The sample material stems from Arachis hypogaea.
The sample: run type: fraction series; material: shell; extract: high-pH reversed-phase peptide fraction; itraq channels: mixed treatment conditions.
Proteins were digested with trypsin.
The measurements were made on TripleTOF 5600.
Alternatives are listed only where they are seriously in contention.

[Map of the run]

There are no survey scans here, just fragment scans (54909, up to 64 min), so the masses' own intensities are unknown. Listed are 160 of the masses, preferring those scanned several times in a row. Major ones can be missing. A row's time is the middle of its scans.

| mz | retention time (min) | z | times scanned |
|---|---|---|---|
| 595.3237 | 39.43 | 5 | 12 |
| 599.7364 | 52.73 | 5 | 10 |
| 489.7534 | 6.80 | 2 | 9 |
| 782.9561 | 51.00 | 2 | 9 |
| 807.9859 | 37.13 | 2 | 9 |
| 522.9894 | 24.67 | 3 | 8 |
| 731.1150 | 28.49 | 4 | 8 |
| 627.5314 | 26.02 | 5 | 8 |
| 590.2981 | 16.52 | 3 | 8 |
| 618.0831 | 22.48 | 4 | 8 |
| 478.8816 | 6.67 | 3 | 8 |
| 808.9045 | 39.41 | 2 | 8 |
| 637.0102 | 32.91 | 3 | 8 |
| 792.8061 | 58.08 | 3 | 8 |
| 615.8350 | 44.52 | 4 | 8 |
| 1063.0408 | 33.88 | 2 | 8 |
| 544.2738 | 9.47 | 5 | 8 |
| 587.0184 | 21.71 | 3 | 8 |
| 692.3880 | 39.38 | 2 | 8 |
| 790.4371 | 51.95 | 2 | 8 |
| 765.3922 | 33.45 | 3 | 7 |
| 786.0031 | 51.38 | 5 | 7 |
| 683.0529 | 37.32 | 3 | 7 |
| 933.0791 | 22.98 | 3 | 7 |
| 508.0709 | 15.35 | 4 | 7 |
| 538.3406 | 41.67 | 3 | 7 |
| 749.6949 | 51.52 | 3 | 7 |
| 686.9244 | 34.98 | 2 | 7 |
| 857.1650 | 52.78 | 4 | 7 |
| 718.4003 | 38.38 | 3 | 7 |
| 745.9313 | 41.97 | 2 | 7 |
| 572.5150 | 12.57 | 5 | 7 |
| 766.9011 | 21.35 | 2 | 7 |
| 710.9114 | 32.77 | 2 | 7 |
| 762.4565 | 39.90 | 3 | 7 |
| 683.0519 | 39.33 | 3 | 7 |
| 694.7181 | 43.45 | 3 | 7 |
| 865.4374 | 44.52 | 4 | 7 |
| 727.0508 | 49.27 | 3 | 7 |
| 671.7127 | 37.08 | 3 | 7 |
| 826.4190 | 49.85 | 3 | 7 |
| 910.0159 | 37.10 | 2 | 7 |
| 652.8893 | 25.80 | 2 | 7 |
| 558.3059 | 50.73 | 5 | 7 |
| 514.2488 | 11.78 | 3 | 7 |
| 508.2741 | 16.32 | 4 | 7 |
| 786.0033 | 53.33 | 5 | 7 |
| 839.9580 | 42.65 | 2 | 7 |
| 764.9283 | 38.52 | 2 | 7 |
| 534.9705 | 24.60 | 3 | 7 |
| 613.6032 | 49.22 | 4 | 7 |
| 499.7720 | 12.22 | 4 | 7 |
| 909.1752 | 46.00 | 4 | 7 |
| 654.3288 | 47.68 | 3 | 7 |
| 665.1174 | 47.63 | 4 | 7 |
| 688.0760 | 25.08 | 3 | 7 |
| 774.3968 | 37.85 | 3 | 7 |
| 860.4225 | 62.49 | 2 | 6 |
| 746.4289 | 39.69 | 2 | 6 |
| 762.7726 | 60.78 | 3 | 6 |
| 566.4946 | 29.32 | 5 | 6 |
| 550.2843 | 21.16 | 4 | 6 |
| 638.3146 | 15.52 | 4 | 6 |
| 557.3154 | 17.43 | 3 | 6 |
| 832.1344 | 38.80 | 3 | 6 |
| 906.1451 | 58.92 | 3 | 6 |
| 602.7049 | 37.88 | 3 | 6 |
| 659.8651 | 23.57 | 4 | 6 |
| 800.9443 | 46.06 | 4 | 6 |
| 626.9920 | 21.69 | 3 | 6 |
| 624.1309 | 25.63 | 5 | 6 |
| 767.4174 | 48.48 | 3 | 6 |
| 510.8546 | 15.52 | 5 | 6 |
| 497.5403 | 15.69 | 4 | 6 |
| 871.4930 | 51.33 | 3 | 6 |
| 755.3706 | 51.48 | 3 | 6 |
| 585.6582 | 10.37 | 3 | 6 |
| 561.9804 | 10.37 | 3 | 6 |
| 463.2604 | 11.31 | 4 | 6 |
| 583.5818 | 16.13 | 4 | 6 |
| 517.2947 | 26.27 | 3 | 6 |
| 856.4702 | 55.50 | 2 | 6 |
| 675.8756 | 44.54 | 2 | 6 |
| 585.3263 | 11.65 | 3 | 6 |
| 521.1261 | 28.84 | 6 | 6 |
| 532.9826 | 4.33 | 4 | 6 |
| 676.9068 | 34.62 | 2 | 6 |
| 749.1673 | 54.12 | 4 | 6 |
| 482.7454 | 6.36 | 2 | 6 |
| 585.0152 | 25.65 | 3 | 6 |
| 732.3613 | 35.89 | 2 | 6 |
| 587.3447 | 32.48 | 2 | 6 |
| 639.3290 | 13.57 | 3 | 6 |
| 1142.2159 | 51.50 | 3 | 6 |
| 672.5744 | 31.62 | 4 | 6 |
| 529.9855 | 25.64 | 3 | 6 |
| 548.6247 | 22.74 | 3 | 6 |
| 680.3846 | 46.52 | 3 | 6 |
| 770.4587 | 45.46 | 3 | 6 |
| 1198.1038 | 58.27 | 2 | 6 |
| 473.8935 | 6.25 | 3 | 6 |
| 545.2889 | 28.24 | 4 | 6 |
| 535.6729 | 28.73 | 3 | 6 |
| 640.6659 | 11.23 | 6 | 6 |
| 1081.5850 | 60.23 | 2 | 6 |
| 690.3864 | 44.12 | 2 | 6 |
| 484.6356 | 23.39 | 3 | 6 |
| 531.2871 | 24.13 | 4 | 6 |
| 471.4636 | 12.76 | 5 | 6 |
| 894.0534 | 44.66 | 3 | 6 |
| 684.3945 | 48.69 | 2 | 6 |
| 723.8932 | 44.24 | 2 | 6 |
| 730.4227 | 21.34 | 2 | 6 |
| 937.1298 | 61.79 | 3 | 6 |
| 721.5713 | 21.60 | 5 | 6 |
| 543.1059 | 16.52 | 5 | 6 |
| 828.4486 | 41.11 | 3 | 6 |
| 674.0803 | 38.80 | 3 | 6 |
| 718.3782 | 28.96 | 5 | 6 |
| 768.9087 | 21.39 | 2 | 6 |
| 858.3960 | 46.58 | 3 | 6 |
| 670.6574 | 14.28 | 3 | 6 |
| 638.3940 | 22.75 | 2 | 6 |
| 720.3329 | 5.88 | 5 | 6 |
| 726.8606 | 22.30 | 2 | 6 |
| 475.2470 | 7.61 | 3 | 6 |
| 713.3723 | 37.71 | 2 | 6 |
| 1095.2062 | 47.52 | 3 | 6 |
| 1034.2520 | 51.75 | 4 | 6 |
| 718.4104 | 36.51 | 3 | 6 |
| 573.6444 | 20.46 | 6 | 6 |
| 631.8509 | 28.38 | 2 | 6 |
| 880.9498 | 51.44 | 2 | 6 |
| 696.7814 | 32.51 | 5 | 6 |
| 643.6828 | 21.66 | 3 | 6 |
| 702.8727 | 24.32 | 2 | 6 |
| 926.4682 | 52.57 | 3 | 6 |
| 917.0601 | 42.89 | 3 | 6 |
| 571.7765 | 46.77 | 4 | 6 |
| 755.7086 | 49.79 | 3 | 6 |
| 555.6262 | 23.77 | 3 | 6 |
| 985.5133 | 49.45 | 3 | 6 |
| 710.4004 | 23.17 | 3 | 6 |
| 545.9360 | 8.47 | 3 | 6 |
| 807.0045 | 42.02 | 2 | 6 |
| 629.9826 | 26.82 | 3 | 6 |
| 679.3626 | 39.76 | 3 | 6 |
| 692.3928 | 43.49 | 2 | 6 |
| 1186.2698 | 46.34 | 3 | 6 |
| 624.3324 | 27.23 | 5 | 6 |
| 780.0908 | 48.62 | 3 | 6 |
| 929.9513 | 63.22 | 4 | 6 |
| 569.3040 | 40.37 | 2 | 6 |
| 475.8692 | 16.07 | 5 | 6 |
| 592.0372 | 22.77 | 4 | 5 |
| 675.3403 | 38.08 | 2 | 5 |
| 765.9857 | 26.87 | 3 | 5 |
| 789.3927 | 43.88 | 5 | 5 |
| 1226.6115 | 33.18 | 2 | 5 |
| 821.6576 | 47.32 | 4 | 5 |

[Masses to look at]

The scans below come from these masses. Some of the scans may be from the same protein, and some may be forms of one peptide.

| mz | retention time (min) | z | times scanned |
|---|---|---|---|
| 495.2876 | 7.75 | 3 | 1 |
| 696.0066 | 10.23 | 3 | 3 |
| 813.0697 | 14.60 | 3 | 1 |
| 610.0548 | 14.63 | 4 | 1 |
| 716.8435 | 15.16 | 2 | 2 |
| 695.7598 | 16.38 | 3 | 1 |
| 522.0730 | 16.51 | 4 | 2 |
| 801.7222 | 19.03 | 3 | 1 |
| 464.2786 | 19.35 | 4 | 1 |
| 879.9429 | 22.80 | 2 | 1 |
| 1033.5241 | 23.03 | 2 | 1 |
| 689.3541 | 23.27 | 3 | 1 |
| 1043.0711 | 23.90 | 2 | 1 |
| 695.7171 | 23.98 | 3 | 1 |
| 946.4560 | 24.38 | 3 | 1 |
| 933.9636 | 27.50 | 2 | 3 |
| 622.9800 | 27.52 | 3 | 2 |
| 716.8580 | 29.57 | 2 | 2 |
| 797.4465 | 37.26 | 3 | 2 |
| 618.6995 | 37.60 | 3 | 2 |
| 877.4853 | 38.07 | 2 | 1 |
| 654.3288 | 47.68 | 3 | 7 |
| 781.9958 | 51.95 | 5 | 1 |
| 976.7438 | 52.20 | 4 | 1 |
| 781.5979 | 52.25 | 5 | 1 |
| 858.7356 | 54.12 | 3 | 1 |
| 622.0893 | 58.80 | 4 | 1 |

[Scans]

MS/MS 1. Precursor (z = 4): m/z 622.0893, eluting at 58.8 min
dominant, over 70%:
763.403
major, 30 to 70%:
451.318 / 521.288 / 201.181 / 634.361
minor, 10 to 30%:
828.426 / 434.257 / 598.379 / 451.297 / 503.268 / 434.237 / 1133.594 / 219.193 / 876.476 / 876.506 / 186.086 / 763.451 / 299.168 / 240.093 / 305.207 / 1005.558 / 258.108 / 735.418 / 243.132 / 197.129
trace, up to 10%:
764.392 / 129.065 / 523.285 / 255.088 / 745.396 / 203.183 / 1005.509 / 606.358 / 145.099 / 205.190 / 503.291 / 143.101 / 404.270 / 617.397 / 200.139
Matched peaks: 451.318 -> y1 +K(+304.21), 598.379 -> y2 +F, 828.426 -> y4 +DD, 434.257 -> b1 +(+304.21)-E, 521.288 -> b2 +S, 634.361 -> b3 +L, 763.403 -> b4 +E, 876.506 -> b5 +I, 1005.558 -> b6 +E, 1133.594 -> b7 +Q, 503.268 -> b2-H2O, 745.396 -> b4-H2O, 735.418 -> a4, 186.086 -> int(AN), 243.132 -> int(LE), 258.108 -> int(EQ), 299.168 -> int(LAN)
Candidate sequences:
1. (+304.21)-ESLEIEQLANILDDFK(+304.21) (firm, 99%)

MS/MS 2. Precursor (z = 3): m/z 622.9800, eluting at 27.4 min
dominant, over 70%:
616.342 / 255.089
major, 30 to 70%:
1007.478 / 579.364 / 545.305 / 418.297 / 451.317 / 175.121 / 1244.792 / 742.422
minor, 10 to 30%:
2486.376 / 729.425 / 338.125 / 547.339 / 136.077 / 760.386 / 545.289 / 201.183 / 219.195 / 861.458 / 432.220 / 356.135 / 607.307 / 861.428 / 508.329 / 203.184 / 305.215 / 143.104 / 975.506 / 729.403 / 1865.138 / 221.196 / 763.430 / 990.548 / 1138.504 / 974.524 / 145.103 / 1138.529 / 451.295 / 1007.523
Matched peaks: 175.121 -> y1 +R, 432.220 -> y3 +QE, 545.305 -> y4 +L, 616.342 -> y5 +A, 729.425 -> y6 +L, 418.297 -> b1 +(+304.21)-I, 547.339 -> b2 +E, 1007.478 -> b6, 1138.529 -> b7 +M, 305.215 -> intact tag
Candidate sequences:
1. (+304.21)-IESEEDMLALQER (firm, 99%)

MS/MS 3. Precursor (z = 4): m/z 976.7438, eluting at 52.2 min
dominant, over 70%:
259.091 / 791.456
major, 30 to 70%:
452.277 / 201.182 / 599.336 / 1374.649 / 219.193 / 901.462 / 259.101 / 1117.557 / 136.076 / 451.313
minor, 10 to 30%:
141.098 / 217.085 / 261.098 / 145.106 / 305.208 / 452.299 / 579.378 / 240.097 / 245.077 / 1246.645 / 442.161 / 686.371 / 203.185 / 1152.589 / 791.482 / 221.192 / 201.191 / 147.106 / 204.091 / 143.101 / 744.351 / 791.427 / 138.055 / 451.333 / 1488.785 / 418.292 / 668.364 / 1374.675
Matched peaks: 451.313 -> y1 +K(+304.21), 579.378 -> y2 +Q, 791.456 -> y4 +PD, 1152.589 -> y14++, 452.277 -> b1 +(+304.21)-F, 599.336 -> b2 +F, 686.371 -> b3 +S, 901.462 -> b5 +SQ, 1117.557 -> b7 +SE, 1374.649 -> b9 +EQ, 668.364 -> b3-H2O, 136.076 -> immonium Y, 305.208 -> intact tag
Candidate sequences:
1. (+304.21)-FFSSQSEEQLISLDEYVENMK(+304.21)PDQK(+304.21) (good, 90%)

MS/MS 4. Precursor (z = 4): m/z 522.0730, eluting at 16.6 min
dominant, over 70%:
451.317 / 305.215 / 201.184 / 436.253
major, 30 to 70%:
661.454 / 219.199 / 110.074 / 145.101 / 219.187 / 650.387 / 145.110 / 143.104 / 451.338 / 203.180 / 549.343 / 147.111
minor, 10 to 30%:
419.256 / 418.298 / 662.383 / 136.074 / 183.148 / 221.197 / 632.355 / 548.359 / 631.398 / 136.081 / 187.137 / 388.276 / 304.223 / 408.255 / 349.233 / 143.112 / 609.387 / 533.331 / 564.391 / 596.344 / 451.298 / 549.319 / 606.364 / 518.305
Matched peaks: 451.317 -> y1 +K(+304.21), 564.391 -> y2 +I, 661.454 -> y3 +P, 436.253 -> b1 +(+304.21)-M, 549.343 -> b2 +I, 650.387 -> b3 +T, 408.255 -> a1
Candidate sequences:
1. (+304.21)-MITIDNK(+304.21)PIK(+304.21) (firm, 99%)

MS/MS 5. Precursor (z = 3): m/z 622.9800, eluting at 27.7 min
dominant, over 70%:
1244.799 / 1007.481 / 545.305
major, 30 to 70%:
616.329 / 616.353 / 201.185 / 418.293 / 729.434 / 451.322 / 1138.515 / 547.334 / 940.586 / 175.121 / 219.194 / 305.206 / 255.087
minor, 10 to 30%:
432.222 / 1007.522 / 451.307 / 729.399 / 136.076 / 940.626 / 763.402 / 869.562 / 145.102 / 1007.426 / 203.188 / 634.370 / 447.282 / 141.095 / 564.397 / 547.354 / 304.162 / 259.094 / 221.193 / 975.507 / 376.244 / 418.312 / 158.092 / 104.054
Same precursor as scan 2 and at about the same time. Shared peaks include that scan's b2, b6, b7, y1, y3, y4, y5 and y6.
Matched peaks: 175.121 -> y1 +R, 304.162 -> y2 +E, 432.222 -> y3 +Q, 545.305 -> y4 +L, 616.353 -> y5 +A, 729.434 -> y6 +L, 975.507 -> y8 +DM, 418.293 -> b1 +(+304.21)-I, 547.334 -> b2 +E, 634.370 -> b3 +S, 763.402 -> b4 +E, 1007.481 -> b6 +ED, 1138.515 -> b7 +M, 158.092 -> y1-NH3, 259.094 -> int(EE), 104.054 -> immonium M
Candidate sequences:
1. (+304.21)-IESEEDMLALQER (firm, 99%)

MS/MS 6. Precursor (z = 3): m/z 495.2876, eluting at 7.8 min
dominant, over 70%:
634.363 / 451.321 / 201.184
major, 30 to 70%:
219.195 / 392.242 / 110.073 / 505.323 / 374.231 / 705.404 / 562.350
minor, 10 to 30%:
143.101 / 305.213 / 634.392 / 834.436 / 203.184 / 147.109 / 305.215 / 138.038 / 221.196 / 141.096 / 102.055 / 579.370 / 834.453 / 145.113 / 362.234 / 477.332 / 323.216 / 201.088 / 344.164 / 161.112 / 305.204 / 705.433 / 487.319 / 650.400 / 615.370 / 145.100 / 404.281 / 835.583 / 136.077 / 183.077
Matched peaks: 451.321 -> y1 +K(+304.21), 579.370 -> y2 +Q, 650.400 -> y3 +A, 392.242 -> b1 +(+304.21)-S, 505.323 -> b2 +L, 634.363 -> b3 +E, 705.404 -> b4 +A, 834.453 -> b5 +E, 562.350 -> y2-NH3, 487.319 -> b2-H2O, 477.332 -> a2, 102.055 -> immonium E, 305.213 -> intact tag
Candidate sequences:
1. (+304.21)-SLEAEAQK(+304.21) (firm, 99%)

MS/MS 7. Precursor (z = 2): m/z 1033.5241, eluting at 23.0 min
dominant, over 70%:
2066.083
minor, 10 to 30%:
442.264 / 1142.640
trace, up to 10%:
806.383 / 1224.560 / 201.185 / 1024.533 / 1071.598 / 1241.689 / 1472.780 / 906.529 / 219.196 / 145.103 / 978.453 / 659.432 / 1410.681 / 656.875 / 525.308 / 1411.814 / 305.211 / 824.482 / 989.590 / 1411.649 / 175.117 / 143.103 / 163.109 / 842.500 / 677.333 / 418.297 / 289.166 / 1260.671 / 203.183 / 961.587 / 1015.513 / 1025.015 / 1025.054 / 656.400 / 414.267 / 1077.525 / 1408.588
Matched peaks: 175.117 -> y1 +R, 289.166 -> y2 +N, 677.333 -> y6, 806.383 -> y7 +E, 1224.560 -> y11, 1410.681 -> y13 +SV, 442.264 -> b1 +(+304.21)-H, 656.400 -> b3 +TI, 842.500 -> b5 +SV, 989.590 -> b6 +F, 1260.671 -> b9 +VGD, 525.308 -> b2-H2O, 824.482 -> b5-H2O, 414.267 -> a1, 1024.533 -> parent-H2O++, 1025.015 -> parent-NH3++, 305.211 -> intact tag
Candidate sequences:
1. (+304.21)-HTISVFVGDESGMINR (firm, 99%)

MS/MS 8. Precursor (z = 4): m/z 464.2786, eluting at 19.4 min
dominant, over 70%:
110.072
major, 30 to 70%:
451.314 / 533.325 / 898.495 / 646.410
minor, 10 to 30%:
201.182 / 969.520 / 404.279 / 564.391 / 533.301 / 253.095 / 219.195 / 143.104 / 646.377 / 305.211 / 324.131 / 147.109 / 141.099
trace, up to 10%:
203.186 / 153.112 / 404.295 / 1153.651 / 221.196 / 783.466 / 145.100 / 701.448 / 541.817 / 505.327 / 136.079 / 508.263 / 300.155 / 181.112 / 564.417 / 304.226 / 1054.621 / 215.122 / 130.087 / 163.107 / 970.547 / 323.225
Matched peaks: 451.314 -> y1 +K(+304.21), 564.391 -> y2 +L, 701.448 -> y3 +H, 404.279 -> b1 +(+304.21)-V, 533.325 -> b2 +E, 646.410 -> b3 +L, 783.466 -> b4 +H, 898.495 -> b5 +D, 969.520 -> b6 +A, 541.817 -> b7++ +I, 1153.651 -> b8 +A, 1054.621 -> y7-NH3, 505.327 -> a2, 253.095 -> int(HD), 300.155 -> int(DAI), 324.131 -> int(HDA), 110.072 -> immonium H, 305.211 -> intact tag
Candidate sequences:
1. (+304.21)-VELHDAIAHLK(+304.21) (firm, 99%)

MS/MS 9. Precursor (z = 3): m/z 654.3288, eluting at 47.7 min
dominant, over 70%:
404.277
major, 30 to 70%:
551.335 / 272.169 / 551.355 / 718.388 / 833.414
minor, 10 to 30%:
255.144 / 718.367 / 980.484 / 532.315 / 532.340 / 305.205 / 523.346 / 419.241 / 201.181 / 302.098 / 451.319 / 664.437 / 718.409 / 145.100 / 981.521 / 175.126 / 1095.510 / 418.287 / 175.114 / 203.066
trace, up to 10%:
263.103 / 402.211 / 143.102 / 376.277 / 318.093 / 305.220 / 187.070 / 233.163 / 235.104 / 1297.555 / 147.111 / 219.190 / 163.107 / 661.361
Matched peaks: 272.169 -> y2 +PR, 419.241 -> y3 +F, 532.315 -> y4 +L, 661.361 -> y5 +E, 718.388 -> y6 +G, 833.414 -> y7 +D, 980.484 -> y8 +F, 1095.510 -> y9 +D, 1297.555 -> y11 +SD, 404.277 -> b1 +(+304.21)-V, 551.355 -> b2 +F, 664.437 -> b3 +I, 981.521 -> b6 +SDD, 255.144 -> y2-NH3, 402.211 -> y3-NH3, 523.346 -> a2, 187.070 -> int(GE), 203.066 -> int(SD), 263.103 -> int(DF), 302.098 -> int(DGE), 318.093 -> int(SDD)
Candidate sequences:
1. (+304.21)-VFISDDFDGELFPR (firm, 99%)

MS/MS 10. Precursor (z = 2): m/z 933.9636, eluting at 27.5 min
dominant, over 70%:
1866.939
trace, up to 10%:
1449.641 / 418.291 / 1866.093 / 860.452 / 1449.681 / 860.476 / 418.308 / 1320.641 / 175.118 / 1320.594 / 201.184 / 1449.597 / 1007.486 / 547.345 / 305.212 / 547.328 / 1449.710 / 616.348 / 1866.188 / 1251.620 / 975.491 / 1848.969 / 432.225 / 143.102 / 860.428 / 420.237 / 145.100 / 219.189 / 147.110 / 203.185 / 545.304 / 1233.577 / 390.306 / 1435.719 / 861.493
Same neutral mass as scan 2, at another charge and at about the same time. The peaks in common include that scan's b1, b2, b6, y1, y3, y4 and y5.
Matched peaks: 175.118 -> y1 +R, 432.225 -> y3 +QE, 545.304 -> y4 +L, 616.348 -> y5 +A, 860.476 -> y7 +ML, 975.491 -> y8 +D, 1233.577 -> y10 +EE, 1320.594 -> y11 +S, 1449.641 -> y12 +E, 418.291 -> b1 +(+304.21)-I, 547.345 -> b2 +E, 1007.486 -> b6, 1251.620 -> b8 +ML, 1435.719 -> b10 +AL, 390.306 -> a1, 1866.939 -> parent, 305.212 -> intact tag
Candidate sequences:
1. (+304.21)-IESEEDMLALQER (firm, 99%)

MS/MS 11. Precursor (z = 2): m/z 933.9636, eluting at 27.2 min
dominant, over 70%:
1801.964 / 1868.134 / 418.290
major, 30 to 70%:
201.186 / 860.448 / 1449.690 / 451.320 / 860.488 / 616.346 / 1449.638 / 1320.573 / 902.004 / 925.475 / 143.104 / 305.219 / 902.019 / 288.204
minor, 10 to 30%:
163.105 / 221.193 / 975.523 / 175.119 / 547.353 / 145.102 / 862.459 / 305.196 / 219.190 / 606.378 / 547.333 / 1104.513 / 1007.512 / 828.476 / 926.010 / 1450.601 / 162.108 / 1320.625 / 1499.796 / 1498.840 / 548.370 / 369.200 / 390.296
Same precursor as scan 10 and at about the same time. The peaks in common include that scan's b1, b2, y1, y5 and y12.
Matched peaks: 175.119 -> y1 +R, 616.346 -> y5, 860.448 -> y7 +ML, 1104.513 -> y9 +ED, 1320.625 -> y11 +SE, 1449.638 -> y12 +E, 418.290 -> b1 +(+304.21)-I, 547.333 -> b2 +E, 390.296 -> a1, 606.378 -> a3, 925.475 -> parent-NH3++
Candidate sequences:
1. (+304.21)-IESEEDMLALQER (good, 90%)

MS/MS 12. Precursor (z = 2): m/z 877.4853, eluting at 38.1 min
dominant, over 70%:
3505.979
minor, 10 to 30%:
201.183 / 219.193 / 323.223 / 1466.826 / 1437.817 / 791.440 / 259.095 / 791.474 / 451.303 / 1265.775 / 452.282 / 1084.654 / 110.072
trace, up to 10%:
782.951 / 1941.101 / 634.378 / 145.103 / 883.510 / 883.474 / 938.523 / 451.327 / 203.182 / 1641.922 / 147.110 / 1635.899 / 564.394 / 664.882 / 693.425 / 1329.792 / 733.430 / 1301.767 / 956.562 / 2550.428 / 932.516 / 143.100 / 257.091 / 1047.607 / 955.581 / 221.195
Matched peaks: no assignments
Candidate sequences: no reliable match

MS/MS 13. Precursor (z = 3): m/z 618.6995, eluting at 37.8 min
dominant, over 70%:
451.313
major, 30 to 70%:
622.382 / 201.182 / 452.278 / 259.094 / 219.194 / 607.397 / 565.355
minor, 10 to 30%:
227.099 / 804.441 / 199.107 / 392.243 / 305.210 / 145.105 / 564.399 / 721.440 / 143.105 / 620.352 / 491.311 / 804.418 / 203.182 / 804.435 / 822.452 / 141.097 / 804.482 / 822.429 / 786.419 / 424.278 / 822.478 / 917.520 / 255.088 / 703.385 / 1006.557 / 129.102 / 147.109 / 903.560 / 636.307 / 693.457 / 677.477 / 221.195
Matched peaks: 451.313 -> y1 +K(+304.21), 564.399 -> y2 +L, 677.477 -> y3 +L, 452.278 -> b1 +(+304.21)-F, 565.355 -> b2 +L, 622.382 -> b3 +G, 721.440 -> b4 +V, 804.482 -> b5-H2O, 424.278 -> a1, 693.457 -> a4, 305.210 -> intact tag
Candidate sequences:
1. (+304.21)-FLGVTEPELLK(+304.21) (firm, 98%)

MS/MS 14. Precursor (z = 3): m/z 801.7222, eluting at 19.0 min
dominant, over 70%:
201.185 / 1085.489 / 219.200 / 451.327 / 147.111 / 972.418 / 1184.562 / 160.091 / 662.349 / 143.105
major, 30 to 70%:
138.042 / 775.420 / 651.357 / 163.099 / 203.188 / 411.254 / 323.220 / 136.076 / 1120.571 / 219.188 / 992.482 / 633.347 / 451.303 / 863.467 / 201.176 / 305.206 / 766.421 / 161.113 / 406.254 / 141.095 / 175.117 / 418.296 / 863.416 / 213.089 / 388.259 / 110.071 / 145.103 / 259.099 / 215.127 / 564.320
Matched peaks: 175.117 -> y1 +R, 411.254 -> y3 +HV, 972.418 -> y8, 1085.489 -> y9 +I, 1184.562 -> y10 +V, 406.254 -> b1 +(+304.21)-T, 564.320 -> b3 +AS, 651.357 -> b4 +S, 992.482 -> b7 +PDE, 633.347 -> b4-H2O, 110.071 -> immonium H
Candidate sequences:
1. (+304.21)-TASSPDEQVVIGEEMDHVR (firm, 99%)

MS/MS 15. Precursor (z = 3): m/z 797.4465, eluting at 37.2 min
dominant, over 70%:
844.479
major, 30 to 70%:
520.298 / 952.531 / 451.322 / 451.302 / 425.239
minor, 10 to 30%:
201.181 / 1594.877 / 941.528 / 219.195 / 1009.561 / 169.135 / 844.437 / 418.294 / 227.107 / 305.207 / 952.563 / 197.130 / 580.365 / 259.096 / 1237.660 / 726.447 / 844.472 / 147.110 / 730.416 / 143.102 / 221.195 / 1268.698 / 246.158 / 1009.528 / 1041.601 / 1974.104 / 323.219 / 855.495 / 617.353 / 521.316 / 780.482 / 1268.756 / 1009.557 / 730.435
Matched peaks: 451.322 -> y1 +K(+304.21), 726.447 -> y3 +FQ, 855.495 -> y4 +E, 952.531 -> y5 +P, 1009.561 -> y6 +G, 1237.660 -> y8 +DL, 520.298 -> b2 +(+304.21)-TN, 617.353 -> b3 +P, 730.435 -> b4 +L, 844.479 -> b5 +N, 941.528 -> b6 +P, 1268.698 -> b9 +VID, 425.239 -> int(PVID)
Candidate sequences:
1. (+304.21)-TNPLNPVIDLGPEFQK(+304.21) (firm, 99%)

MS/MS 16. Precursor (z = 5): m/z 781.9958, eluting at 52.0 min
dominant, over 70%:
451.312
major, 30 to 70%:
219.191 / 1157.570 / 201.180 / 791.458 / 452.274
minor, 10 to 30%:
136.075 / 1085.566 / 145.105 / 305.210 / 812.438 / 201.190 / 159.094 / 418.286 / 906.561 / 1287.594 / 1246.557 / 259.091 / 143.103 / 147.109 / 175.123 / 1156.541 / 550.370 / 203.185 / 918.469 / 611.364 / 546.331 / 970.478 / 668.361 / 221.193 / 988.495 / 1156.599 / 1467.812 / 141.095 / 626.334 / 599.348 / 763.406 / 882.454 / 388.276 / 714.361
Matched peaks: 451.312 -> y1 +K(+304.21), 791.458 -> y4 +PDQ, 452.274 -> b1 +(+304.21)-F, 599.348 -> b2 +F, 988.495 -> b6, 1246.557 -> b8 +EE, 668.361 -> b3-H2O, 970.478 -> b6-H2O, 136.075 -> immonium Y, 305.210 -> intact tag
Candidate sequences:
1. (+304.21)-FFSSQSEEELISLDEYVENMK(+304.21)PDQK(+304.21) with an M+1 precursor (tentative, 55%)
2. (+304.21)-FFSSQSEEELISLDEYVEN(+0.98)MK(+304.21)PDQK(+304.21) (speculative, 5%)

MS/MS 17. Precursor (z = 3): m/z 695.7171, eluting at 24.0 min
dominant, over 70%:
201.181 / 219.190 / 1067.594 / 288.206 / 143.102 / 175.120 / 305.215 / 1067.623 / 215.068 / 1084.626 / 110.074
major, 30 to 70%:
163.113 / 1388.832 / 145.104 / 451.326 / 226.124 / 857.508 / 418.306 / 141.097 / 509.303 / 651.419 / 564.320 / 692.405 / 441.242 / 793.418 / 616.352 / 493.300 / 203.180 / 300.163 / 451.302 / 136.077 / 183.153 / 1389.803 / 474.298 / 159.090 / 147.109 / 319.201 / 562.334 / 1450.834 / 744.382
Matched peaks: 175.120 -> y1 +R, 288.206 -> y2 +L, 616.352 -> y5 +VND, 1067.623 -> y9, 1450.834 -> y13, 493.300 -> b2 +(+304.21)-TS, 564.320 -> b3 +A, 692.405 -> b5 +AG, 300.163 -> y5-NH3++, 305.215 -> intact tag
Candidate sequences:
1. (+304.21)-TSAAGTPQPLLQVNDLR (fair, 65%)

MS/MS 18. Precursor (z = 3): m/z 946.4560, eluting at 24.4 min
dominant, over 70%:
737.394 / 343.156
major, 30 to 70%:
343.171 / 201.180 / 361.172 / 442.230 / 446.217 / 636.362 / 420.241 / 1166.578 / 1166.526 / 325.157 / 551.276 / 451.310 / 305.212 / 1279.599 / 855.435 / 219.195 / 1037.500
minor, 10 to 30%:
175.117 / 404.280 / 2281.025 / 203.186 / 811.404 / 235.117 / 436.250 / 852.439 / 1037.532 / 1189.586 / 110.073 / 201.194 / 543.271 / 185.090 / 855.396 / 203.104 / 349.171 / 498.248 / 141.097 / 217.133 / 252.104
Matched peaks: no assignments
Candidate sequences: unknown

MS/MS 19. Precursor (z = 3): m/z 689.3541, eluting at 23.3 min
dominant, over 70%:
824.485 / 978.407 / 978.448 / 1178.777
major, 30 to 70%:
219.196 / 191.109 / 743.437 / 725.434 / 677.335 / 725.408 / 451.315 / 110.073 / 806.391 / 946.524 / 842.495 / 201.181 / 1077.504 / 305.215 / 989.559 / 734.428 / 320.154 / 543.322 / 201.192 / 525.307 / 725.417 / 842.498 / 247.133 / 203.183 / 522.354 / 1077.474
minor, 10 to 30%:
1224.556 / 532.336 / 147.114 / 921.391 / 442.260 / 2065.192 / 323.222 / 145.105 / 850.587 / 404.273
The same neutral mass as scan 7, at another charge and at about the same time. The peaks in common include scan 7's b5, y6, y7 and y11.
Matched peaks: 677.335 -> y6, 806.391 -> y7 +E, 978.448 -> y9 +GD, 1077.504 -> y10 +V, 1224.556 -> y11 +F, 543.322 -> b2 +(+304.21)-HT, 743.437 -> b4 +IS, 842.498 -> b5 +V, 989.559 -> b6 +F, 525.307 -> b2-H2O, 725.417 -> b4-H2O, 824.485 -> b5-H2O, 110.073 -> immonium H, 305.215 -> intact tag
Candidate sequences:
1. (+304.21)-HTISVFVGDESGMINR (good, 90%)

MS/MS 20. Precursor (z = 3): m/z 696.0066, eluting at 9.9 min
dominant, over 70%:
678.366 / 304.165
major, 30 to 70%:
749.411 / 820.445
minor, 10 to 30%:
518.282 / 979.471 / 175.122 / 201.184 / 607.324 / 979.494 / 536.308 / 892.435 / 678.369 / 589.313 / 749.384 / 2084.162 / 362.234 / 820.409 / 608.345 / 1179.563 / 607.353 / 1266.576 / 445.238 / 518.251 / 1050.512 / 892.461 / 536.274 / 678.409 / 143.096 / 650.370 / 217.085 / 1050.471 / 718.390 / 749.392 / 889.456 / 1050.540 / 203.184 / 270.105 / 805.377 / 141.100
Matched peaks: 175.122 -> y1 +R, 304.165 -> y2 +E, 518.251 -> y4 +VD, 892.435 -> y8, 979.471 -> y9 +S, 1050.512 -> y10 +A, 1179.563 -> y11 +E, 1266.576 -> y12 +S, 362.234 -> b1 +(+304.21)-G, 536.308 -> b3 +SS, 607.324 -> b4 +A, 678.369 -> b5 +A, 749.411 -> b6 +A, 820.445 -> b7 +A, 518.282 -> b3-H2O, 589.313 -> b4-H2O, 889.456 -> b8-H2O
Candidate sequences:
1. (+304.21)-GSSAAAASEASSSSIVDER (firm, 99%)

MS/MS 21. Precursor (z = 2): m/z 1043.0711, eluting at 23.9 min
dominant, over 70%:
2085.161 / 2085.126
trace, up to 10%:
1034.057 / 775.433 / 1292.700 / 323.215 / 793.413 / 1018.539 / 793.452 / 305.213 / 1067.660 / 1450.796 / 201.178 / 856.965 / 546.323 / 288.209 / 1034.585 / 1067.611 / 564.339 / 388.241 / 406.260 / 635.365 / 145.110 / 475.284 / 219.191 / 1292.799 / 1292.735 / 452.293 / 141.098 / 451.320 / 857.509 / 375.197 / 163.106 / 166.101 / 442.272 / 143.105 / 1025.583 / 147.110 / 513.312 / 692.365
Matched peaks: 1067.611 -> y9, 1292.735 -> y11 +PQ, 1450.796 -> y13 +GT, 406.260 -> b1 +(+304.21)-T, 564.339 -> b3 +SA, 635.365 -> b4 +A, 1018.539 -> b8, 475.284 -> b2-H2O, 546.323 -> b3-H2O, 775.433 -> b6-H2O, 1034.585 -> parent-NH3++, 2085.161 -> parent, 305.213 -> intact tag
Candidate sequences:
1. (+304.21)-TSAAGTPQPLLQVNDLR (good, 90%)

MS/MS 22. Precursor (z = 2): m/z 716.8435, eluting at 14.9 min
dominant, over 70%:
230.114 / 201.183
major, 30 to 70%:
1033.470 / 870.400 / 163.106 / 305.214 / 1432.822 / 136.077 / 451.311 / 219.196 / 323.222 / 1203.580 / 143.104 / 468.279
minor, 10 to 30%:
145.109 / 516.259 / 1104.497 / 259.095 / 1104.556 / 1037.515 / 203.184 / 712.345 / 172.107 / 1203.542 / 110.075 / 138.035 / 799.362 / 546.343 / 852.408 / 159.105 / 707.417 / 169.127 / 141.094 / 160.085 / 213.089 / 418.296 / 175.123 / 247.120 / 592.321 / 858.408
Matched peaks: 230.114 -> y2 +PN, 468.279 -> b1 +(+304.21)-Y, 712.345 -> b3 +EN(+0.98), 799.362 -> b4 +S, 870.400 -> b5 +A, 1033.470 -> b6 +Y, 1104.497 -> b7 +A, 1203.580 -> b8 +V, 213.089 -> y2-NH3, 852.408 -> b5-H2O, 136.077 -> immonium Y
Candidate sequences:
1. (+304.21)-YEN(+0.98)SAYAVPN (firm, 98%)

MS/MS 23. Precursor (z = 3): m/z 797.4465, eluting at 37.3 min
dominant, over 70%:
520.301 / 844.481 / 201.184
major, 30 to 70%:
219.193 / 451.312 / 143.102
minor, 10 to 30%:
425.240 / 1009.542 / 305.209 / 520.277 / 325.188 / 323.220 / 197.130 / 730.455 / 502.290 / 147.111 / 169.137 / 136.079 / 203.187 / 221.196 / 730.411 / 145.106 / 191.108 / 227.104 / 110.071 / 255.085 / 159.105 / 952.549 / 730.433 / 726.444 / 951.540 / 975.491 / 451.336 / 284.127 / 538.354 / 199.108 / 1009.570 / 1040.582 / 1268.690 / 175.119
The same precursor as scan 15 and at about the same time. The peaks in common include scan 15's b2, b4, b5, b9, y1, y3, y5 and y6.
Matched peaks: 451.312 -> y1 +K(+304.21), 726.444 -> y3 +FQ, 952.549 -> y5 +PE, 1009.570 -> y6 +G, 520.301 -> b2 +(+304.21)-TN, 730.433 -> b4 +PL, 844.481 -> b5 +N, 1268.690 -> b9, 502.290 -> b2-H2O, 325.188 -> int(NPL), 425.240 -> int(PVID)
Candidate sequences:
1. (+304.21)-TNPLNPVIDLGPEFQK(+304.21) (firm, 99%)

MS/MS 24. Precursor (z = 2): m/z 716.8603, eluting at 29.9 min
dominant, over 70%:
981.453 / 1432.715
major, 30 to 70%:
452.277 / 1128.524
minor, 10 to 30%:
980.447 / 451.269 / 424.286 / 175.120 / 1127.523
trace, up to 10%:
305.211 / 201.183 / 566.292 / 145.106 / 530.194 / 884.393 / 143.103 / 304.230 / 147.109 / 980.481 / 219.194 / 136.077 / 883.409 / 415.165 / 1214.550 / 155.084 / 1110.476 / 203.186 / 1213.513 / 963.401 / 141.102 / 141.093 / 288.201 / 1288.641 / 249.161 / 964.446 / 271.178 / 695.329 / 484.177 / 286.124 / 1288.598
Matched peaks: no assignments
Candidate sequences: not identified

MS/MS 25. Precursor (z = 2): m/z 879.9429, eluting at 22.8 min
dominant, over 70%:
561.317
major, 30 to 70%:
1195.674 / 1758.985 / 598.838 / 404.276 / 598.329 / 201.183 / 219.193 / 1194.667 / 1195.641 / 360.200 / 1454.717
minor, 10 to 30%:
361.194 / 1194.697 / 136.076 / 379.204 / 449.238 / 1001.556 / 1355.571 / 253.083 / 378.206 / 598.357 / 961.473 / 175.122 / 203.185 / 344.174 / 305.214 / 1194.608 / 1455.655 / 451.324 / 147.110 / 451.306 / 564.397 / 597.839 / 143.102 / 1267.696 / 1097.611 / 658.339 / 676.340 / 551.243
Matched peaks: 175.122 -> y1 +R, 361.194 -> y2 +W, 561.317 -> y4 +SL, 676.340 -> y5 +N(+0.98), 961.473 -> y8 +PST, 404.276 -> b1 +(+304.21)-V, 344.174 -> y2-NH3, 658.339 -> y5-H2O, 136.076 -> immonium Y, 305.214 -> intact tag
Candidate sequences:
1. (+304.21)-VGSYSPSTN(+0.98)SLWR (firm, 99%)

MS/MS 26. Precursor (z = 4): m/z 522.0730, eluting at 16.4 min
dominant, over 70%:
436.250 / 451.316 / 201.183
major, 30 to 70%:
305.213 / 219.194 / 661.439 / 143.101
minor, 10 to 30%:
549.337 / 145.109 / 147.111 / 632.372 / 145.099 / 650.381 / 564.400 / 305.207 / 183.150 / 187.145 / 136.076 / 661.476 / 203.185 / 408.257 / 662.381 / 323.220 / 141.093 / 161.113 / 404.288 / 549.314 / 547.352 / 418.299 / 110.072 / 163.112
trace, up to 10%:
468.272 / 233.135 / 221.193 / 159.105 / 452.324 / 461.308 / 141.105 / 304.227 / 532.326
The same precursor as scan 4 and at about the same time. The peaks in common include scan 4's b1, b2, b3, y1 and y2.
Matched peaks: 451.316 -> y1 +K(+304.21), 564.400 -> y2 +I, 436.250 -> b1 +(+304.21)-M, 549.337 -> b2 +I, 650.381 -> b3 +T, 632.372 -> b3-H2O, 408.257 -> a1, 305.213 -> intact tag
Candidate sequences:
1. (+304.21)-MITIDNK(+304.21)PIK(+304.21) (firm, 99%)

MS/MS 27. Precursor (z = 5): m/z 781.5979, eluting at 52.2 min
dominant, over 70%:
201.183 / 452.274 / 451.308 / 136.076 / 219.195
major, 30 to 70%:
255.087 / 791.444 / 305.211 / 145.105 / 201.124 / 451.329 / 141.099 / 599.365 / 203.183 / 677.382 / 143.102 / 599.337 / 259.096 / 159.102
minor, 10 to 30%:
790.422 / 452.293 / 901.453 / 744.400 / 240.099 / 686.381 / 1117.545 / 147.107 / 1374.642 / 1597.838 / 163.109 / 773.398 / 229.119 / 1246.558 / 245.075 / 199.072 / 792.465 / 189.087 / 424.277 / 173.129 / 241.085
Same neutral mass as scan 3, in a different charge state and at about the same time. Shared peaks include that scan's b1, b2, b3, b5, b7, b9, y1 and y4.
Matched peaks: 451.308 -> y1 +K(+304.21), 791.444 -> y4 +PDQ, 1597.838 -> y8, 452.274 -> b1 +(+304.21)-F, 599.337 -> b2 +F, 686.381 -> b3 +S, 773.398 -> b4 +S, 901.453 -> b5 +Q, 1117.545 -> b7 +SE, 1246.558 -> b8 +E, 1374.642 -> b9 +Q, 677.382 -> y3-NH3, 790.422 -> y8-H2O++, 424.277 -> a1, 136.076 -> immonium Y, 305.211 -> intact tag
Candidate sequences:
1. (+304.21)-FFSSQSEEQLISLDEYVENMK(+304.21)PDQK(+304.21) (good, 90%)

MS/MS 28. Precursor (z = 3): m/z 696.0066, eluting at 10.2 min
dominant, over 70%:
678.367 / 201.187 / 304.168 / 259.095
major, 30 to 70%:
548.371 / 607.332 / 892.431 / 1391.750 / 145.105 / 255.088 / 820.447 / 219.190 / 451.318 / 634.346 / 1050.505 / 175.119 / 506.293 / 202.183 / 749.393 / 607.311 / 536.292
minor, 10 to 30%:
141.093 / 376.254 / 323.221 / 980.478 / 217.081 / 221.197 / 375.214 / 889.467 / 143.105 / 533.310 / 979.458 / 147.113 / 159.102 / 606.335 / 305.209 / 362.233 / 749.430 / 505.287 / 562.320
Same precursor as scan 20 and at about the same time. Recurring here: that scan's b1, b4, b5, b7, y1, y8, y9 and y10.
Matched peaks: 175.119 -> y1 +R, 892.431 -> y8, 979.458 -> y9 +S, 1050.505 -> y10 +A, 362.233 -> b1 +(+304.21)-G, 536.292 -> b3 +SS, 607.332 -> b4 +A, 678.367 -> b5 +A, 820.447 -> b7 +AA, 889.467 -> b8-H2O, 305.209 -> intact tag
Candidate sequences:
1. (+304.21)-GSSAAAASEASSSSIVDER (firm, 99%)

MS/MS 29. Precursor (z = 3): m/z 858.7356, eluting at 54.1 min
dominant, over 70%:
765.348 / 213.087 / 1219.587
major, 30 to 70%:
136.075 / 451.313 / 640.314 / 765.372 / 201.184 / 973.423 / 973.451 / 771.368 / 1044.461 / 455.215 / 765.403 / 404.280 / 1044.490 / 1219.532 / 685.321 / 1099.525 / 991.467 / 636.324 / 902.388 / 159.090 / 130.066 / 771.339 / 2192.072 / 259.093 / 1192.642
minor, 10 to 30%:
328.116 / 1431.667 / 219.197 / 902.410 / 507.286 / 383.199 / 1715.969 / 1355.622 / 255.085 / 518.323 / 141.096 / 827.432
Matched peaks: 640.314 -> y6, 771.368 -> y7 +M, 902.410 -> y8 +M, 973.451 -> y9 +A, 1044.490 -> y10 +A, 1355.622 -> y13 +PDV, 507.286 -> b2 +(+304.21)-AM, 636.324 -> b3 +E, 765.372 -> b4 +E, 991.467 -> b6 +PE, 1219.587 -> b8 +ID, 1431.667 -> b10 +PD, 328.116 -> int(DPD), 455.215 -> int(PEID)
Candidate sequences:
1. (+304.21)-AMEEPEIDPDVAAMMGFGGFR (good, 90%)

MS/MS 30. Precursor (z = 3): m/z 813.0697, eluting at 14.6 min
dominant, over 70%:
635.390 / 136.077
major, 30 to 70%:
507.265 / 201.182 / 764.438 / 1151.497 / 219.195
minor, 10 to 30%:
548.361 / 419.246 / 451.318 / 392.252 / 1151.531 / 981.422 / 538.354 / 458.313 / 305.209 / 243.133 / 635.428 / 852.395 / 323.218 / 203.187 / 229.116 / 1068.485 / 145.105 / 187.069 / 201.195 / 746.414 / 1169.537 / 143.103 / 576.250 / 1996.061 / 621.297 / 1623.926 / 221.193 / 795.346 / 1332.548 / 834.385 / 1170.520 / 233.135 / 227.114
Matched peaks: 451.318 -> y1 +K(+304.21), 538.354 -> y2 +S, 764.438 -> y4 +EP, 392.252 -> b1 +(+304.21)-S, 507.265 -> b2 +N(+0.98), 852.395 -> b7, 1068.485 -> b9 +ES, 1169.537 -> b10 +T, 834.385 -> b7-H2O, 1151.497 -> b10-H2O, 136.077 -> immonium Y
Candidate sequences:
1. (+304.21)-SN(+0.98)GGSSGESTYLEVEPSK(+304.21) (fair, 75%)

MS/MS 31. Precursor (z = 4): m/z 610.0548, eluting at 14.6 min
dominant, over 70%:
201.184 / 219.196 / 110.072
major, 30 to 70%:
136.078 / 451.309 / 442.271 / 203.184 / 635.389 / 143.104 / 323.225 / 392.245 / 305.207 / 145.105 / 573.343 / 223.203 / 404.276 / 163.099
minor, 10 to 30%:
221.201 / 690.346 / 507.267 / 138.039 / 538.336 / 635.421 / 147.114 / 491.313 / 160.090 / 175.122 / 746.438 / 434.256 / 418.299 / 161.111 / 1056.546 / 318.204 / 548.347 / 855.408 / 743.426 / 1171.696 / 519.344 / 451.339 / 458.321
Matched peaks: 451.309 -> y1 +K(+304.21), 318.204 -> y3++ +PS, 392.245 -> b1 +(+304.21)-S, 507.267 -> b2 +N(+0.98), 746.438 -> y4-H2O, 690.346 -> b5-H2O, 136.078 -> immonium Y
Candidate sequences:
1. (+304.21)-SN(+0.98)GGSSGESTYLEVEPSK(+304.21) (speculative, 25%)

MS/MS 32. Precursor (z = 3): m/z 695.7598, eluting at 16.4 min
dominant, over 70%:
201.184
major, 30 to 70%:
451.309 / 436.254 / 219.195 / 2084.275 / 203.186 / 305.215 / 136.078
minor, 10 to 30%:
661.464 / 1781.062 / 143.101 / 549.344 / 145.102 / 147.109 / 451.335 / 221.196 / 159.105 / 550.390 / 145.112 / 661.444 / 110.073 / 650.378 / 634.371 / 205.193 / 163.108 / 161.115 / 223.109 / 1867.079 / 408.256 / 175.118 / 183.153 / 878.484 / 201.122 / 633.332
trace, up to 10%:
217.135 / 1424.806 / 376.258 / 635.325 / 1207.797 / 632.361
The same neutral mass as scan 4, at another charge and at about the same time. Shared peaks include scan 4's b1, b2, b3 and y3.
Matched peaks: 661.464 -> y3 +PIK(+304.21), 1207.797 -> y5 +NK(+304.21), 436.254 -> b1 +(+304.21)-M, 549.344 -> b2 +I, 650.378 -> b3 +T, 878.484 -> b5 +ID, 408.256 -> a1, 305.215 -> intact tag
Candidate sequences:
1. (+304.21)-MITIDNK(+304.21)PIK(+304.21) (firm, 99%)

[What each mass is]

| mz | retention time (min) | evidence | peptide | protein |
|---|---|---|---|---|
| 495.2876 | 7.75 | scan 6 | (+304.21)-SLEAEAQK(+304.21) | 3-hydroxyisobutyryl-CoA hydrolase (A0A445BA00) |
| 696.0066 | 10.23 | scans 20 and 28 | (+304.21)-GSSAAAASEASSSSIVDER | EF-hand domain-containing protein (A0A445ECJ6) |
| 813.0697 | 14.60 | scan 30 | (+304.21)-SN(+0.98)GGSSGESTYLEVEPSK(+304.21) (uncertain) | EF-hand domain-containing protein (A0A445ECJ6), if the peptide is right |
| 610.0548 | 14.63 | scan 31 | (+304.21)-SN(+0.98)GGSSGESTYLEVEPSK(+304.21) (only a guess) | EF-hand domain-containing protein (A0A445ECJ6), if the peptide is right |
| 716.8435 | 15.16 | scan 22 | (+304.21)-YEN(+0.98)SAYAVPN | 3-hydroxyisobutyryl-CoA hydrolase (A0A445BA00) |
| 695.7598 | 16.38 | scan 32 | (+304.21)-MITIDNK(+304.21)PIK(+304.21) | Ras-related protein RABB1c (A0A445DJI2) |
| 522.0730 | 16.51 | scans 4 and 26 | (+304.21)-MITIDNK(+304.21)PIK(+304.21) | Ras-related protein RABB1c (A0A445DJI2) |
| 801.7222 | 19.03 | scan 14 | (+304.21)-TASSPDEQVVIGEEMDHVR | 3-hydroxyisobutyryl-CoA hydrolase (A0A445BA00) |
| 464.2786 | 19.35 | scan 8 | (+304.21)-VELHDAIAHLK(+304.21) | EF-hand domain-containing protein (A0A445ECJ6) |
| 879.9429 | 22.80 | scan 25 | (+304.21)-VGSYSPSTN(+0.98)SLWR | UTP--glucose-1-phosphate uridylyltransferase (A0A445BH44) |
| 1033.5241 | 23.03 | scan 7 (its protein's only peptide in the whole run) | (+304.21)-HTISVFVGDESGMINR | ACT domain-containing protein (A0A445DN93) (rests on one peptide) |
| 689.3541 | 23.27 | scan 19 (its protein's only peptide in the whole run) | (+304.21)-HTISVFVGDESGMINR | ACT domain-containing protein (A0A445DN93) (rests on one peptide) |
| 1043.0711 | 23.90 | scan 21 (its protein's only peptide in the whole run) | (+304.21)-TSAAGTPQPLLQVNDLR | ABC transporter domain-containing protein (A0A444ZZT3) (rests on one peptide) |
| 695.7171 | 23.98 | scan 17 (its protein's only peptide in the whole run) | (+304.21)-TSAAGTPQPLLQVNDLR (uncertain) | ABC transporter domain-containing protein (A0A444ZZT3), if the peptide is right (rests on one peptide) |
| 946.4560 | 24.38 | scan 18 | no label | - |
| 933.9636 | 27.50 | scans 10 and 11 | (+304.21)-IESEEDMLALQER | peptidyl-tRNA hydrolase (A0A445A7R8) |
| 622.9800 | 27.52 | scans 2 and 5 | (+304.21)-IESEEDMLALQER | peptidyl-tRNA hydrolase (A0A445A7R8) |
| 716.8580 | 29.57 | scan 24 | no label | - |
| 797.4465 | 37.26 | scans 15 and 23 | (+304.21)-TNPLNPVIDLGPEFQK(+304.21) | UTP--glucose-1-phosphate uridylyltransferase (A0A445BH44) |
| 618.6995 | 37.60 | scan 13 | (+304.21)-FLGVTEPELLK(+304.21) | Uncharacterized protein (A0A445C2U4) |
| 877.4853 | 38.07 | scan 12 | no label | - |
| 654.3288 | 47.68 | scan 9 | (+304.21)-VFISDDFDGELFPR | Uncharacterized protein (A0A445C2U4) |
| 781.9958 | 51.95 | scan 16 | (+304.21)-FFSSQSEEELISLDEYVENMK(+304.21)PDQK(+304.21) with an M+1 precursor (uncertain) | Uncharacterized protein (A0A445C2U4), if the peptide is right |
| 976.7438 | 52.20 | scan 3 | (+304.21)-FFSSQSEEQLISLDEYVENMK(+304.21)PDQK(+304.21) | a variant or close relative of Uncharacterized protein (A0A445C2U4) |
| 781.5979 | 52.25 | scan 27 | (+304.21)-FFSSQSEEQLISLDEYVENMK(+304.21)PDQK(+304.21) | a variant or close relative of Uncharacterized protein (A0A445C2U4) |
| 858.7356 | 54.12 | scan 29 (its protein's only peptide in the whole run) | (+304.21)-AMEEPEIDPDVAAMMGFGGFR | SHSP domain-containing protein (A0A445AIH0) (rests on one peptide) |
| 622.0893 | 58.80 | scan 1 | (+304.21)-ESLEIEQLANILDDFK(+304.21) | peptidyl-tRNA hydrolase (A0A445A7R8) |

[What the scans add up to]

- Scans 1, 2, 5, 10 and 11: 2 peptides of peptidyl-tRNA hydrolase (Ahy_B03g067774, A0A445A7R8). These scans cover residues 53-68 and 122-134 of its 180 residues.
- Scans 3, 9, 13 and 27: 3 peptides of Uncharacterized protein (Ahy_A07g031073, A0A445C2U4) or of its close relatives. Scan 16 may belong here too.
- Scans 6, 14 and 22: 3 peptides of 3-hydroxyisobutyryl-CoA hydrolase (Ahy_A10g050669, A0A445BA00). These scans cover residues 4-22, 253-260 and 376-385 of its 385 residues.
- Scans 8, 20 and 28: 2 peptides of EF-hand domain-containing protein (Ahy_A02g007255, A0A445ECJ6). These scans cover residues 108-126 and 483-493 of its 812 residues. Scans 30 and 31 may belong here too.
- Scans 15, 23 and 25: 2 peptides of UTP--glucose-1-phosphate uridylyltransferase (Ahy_A09g042924, A0A445BH44). These scans cover residues 87-99 and 599-614 of its 697 residues.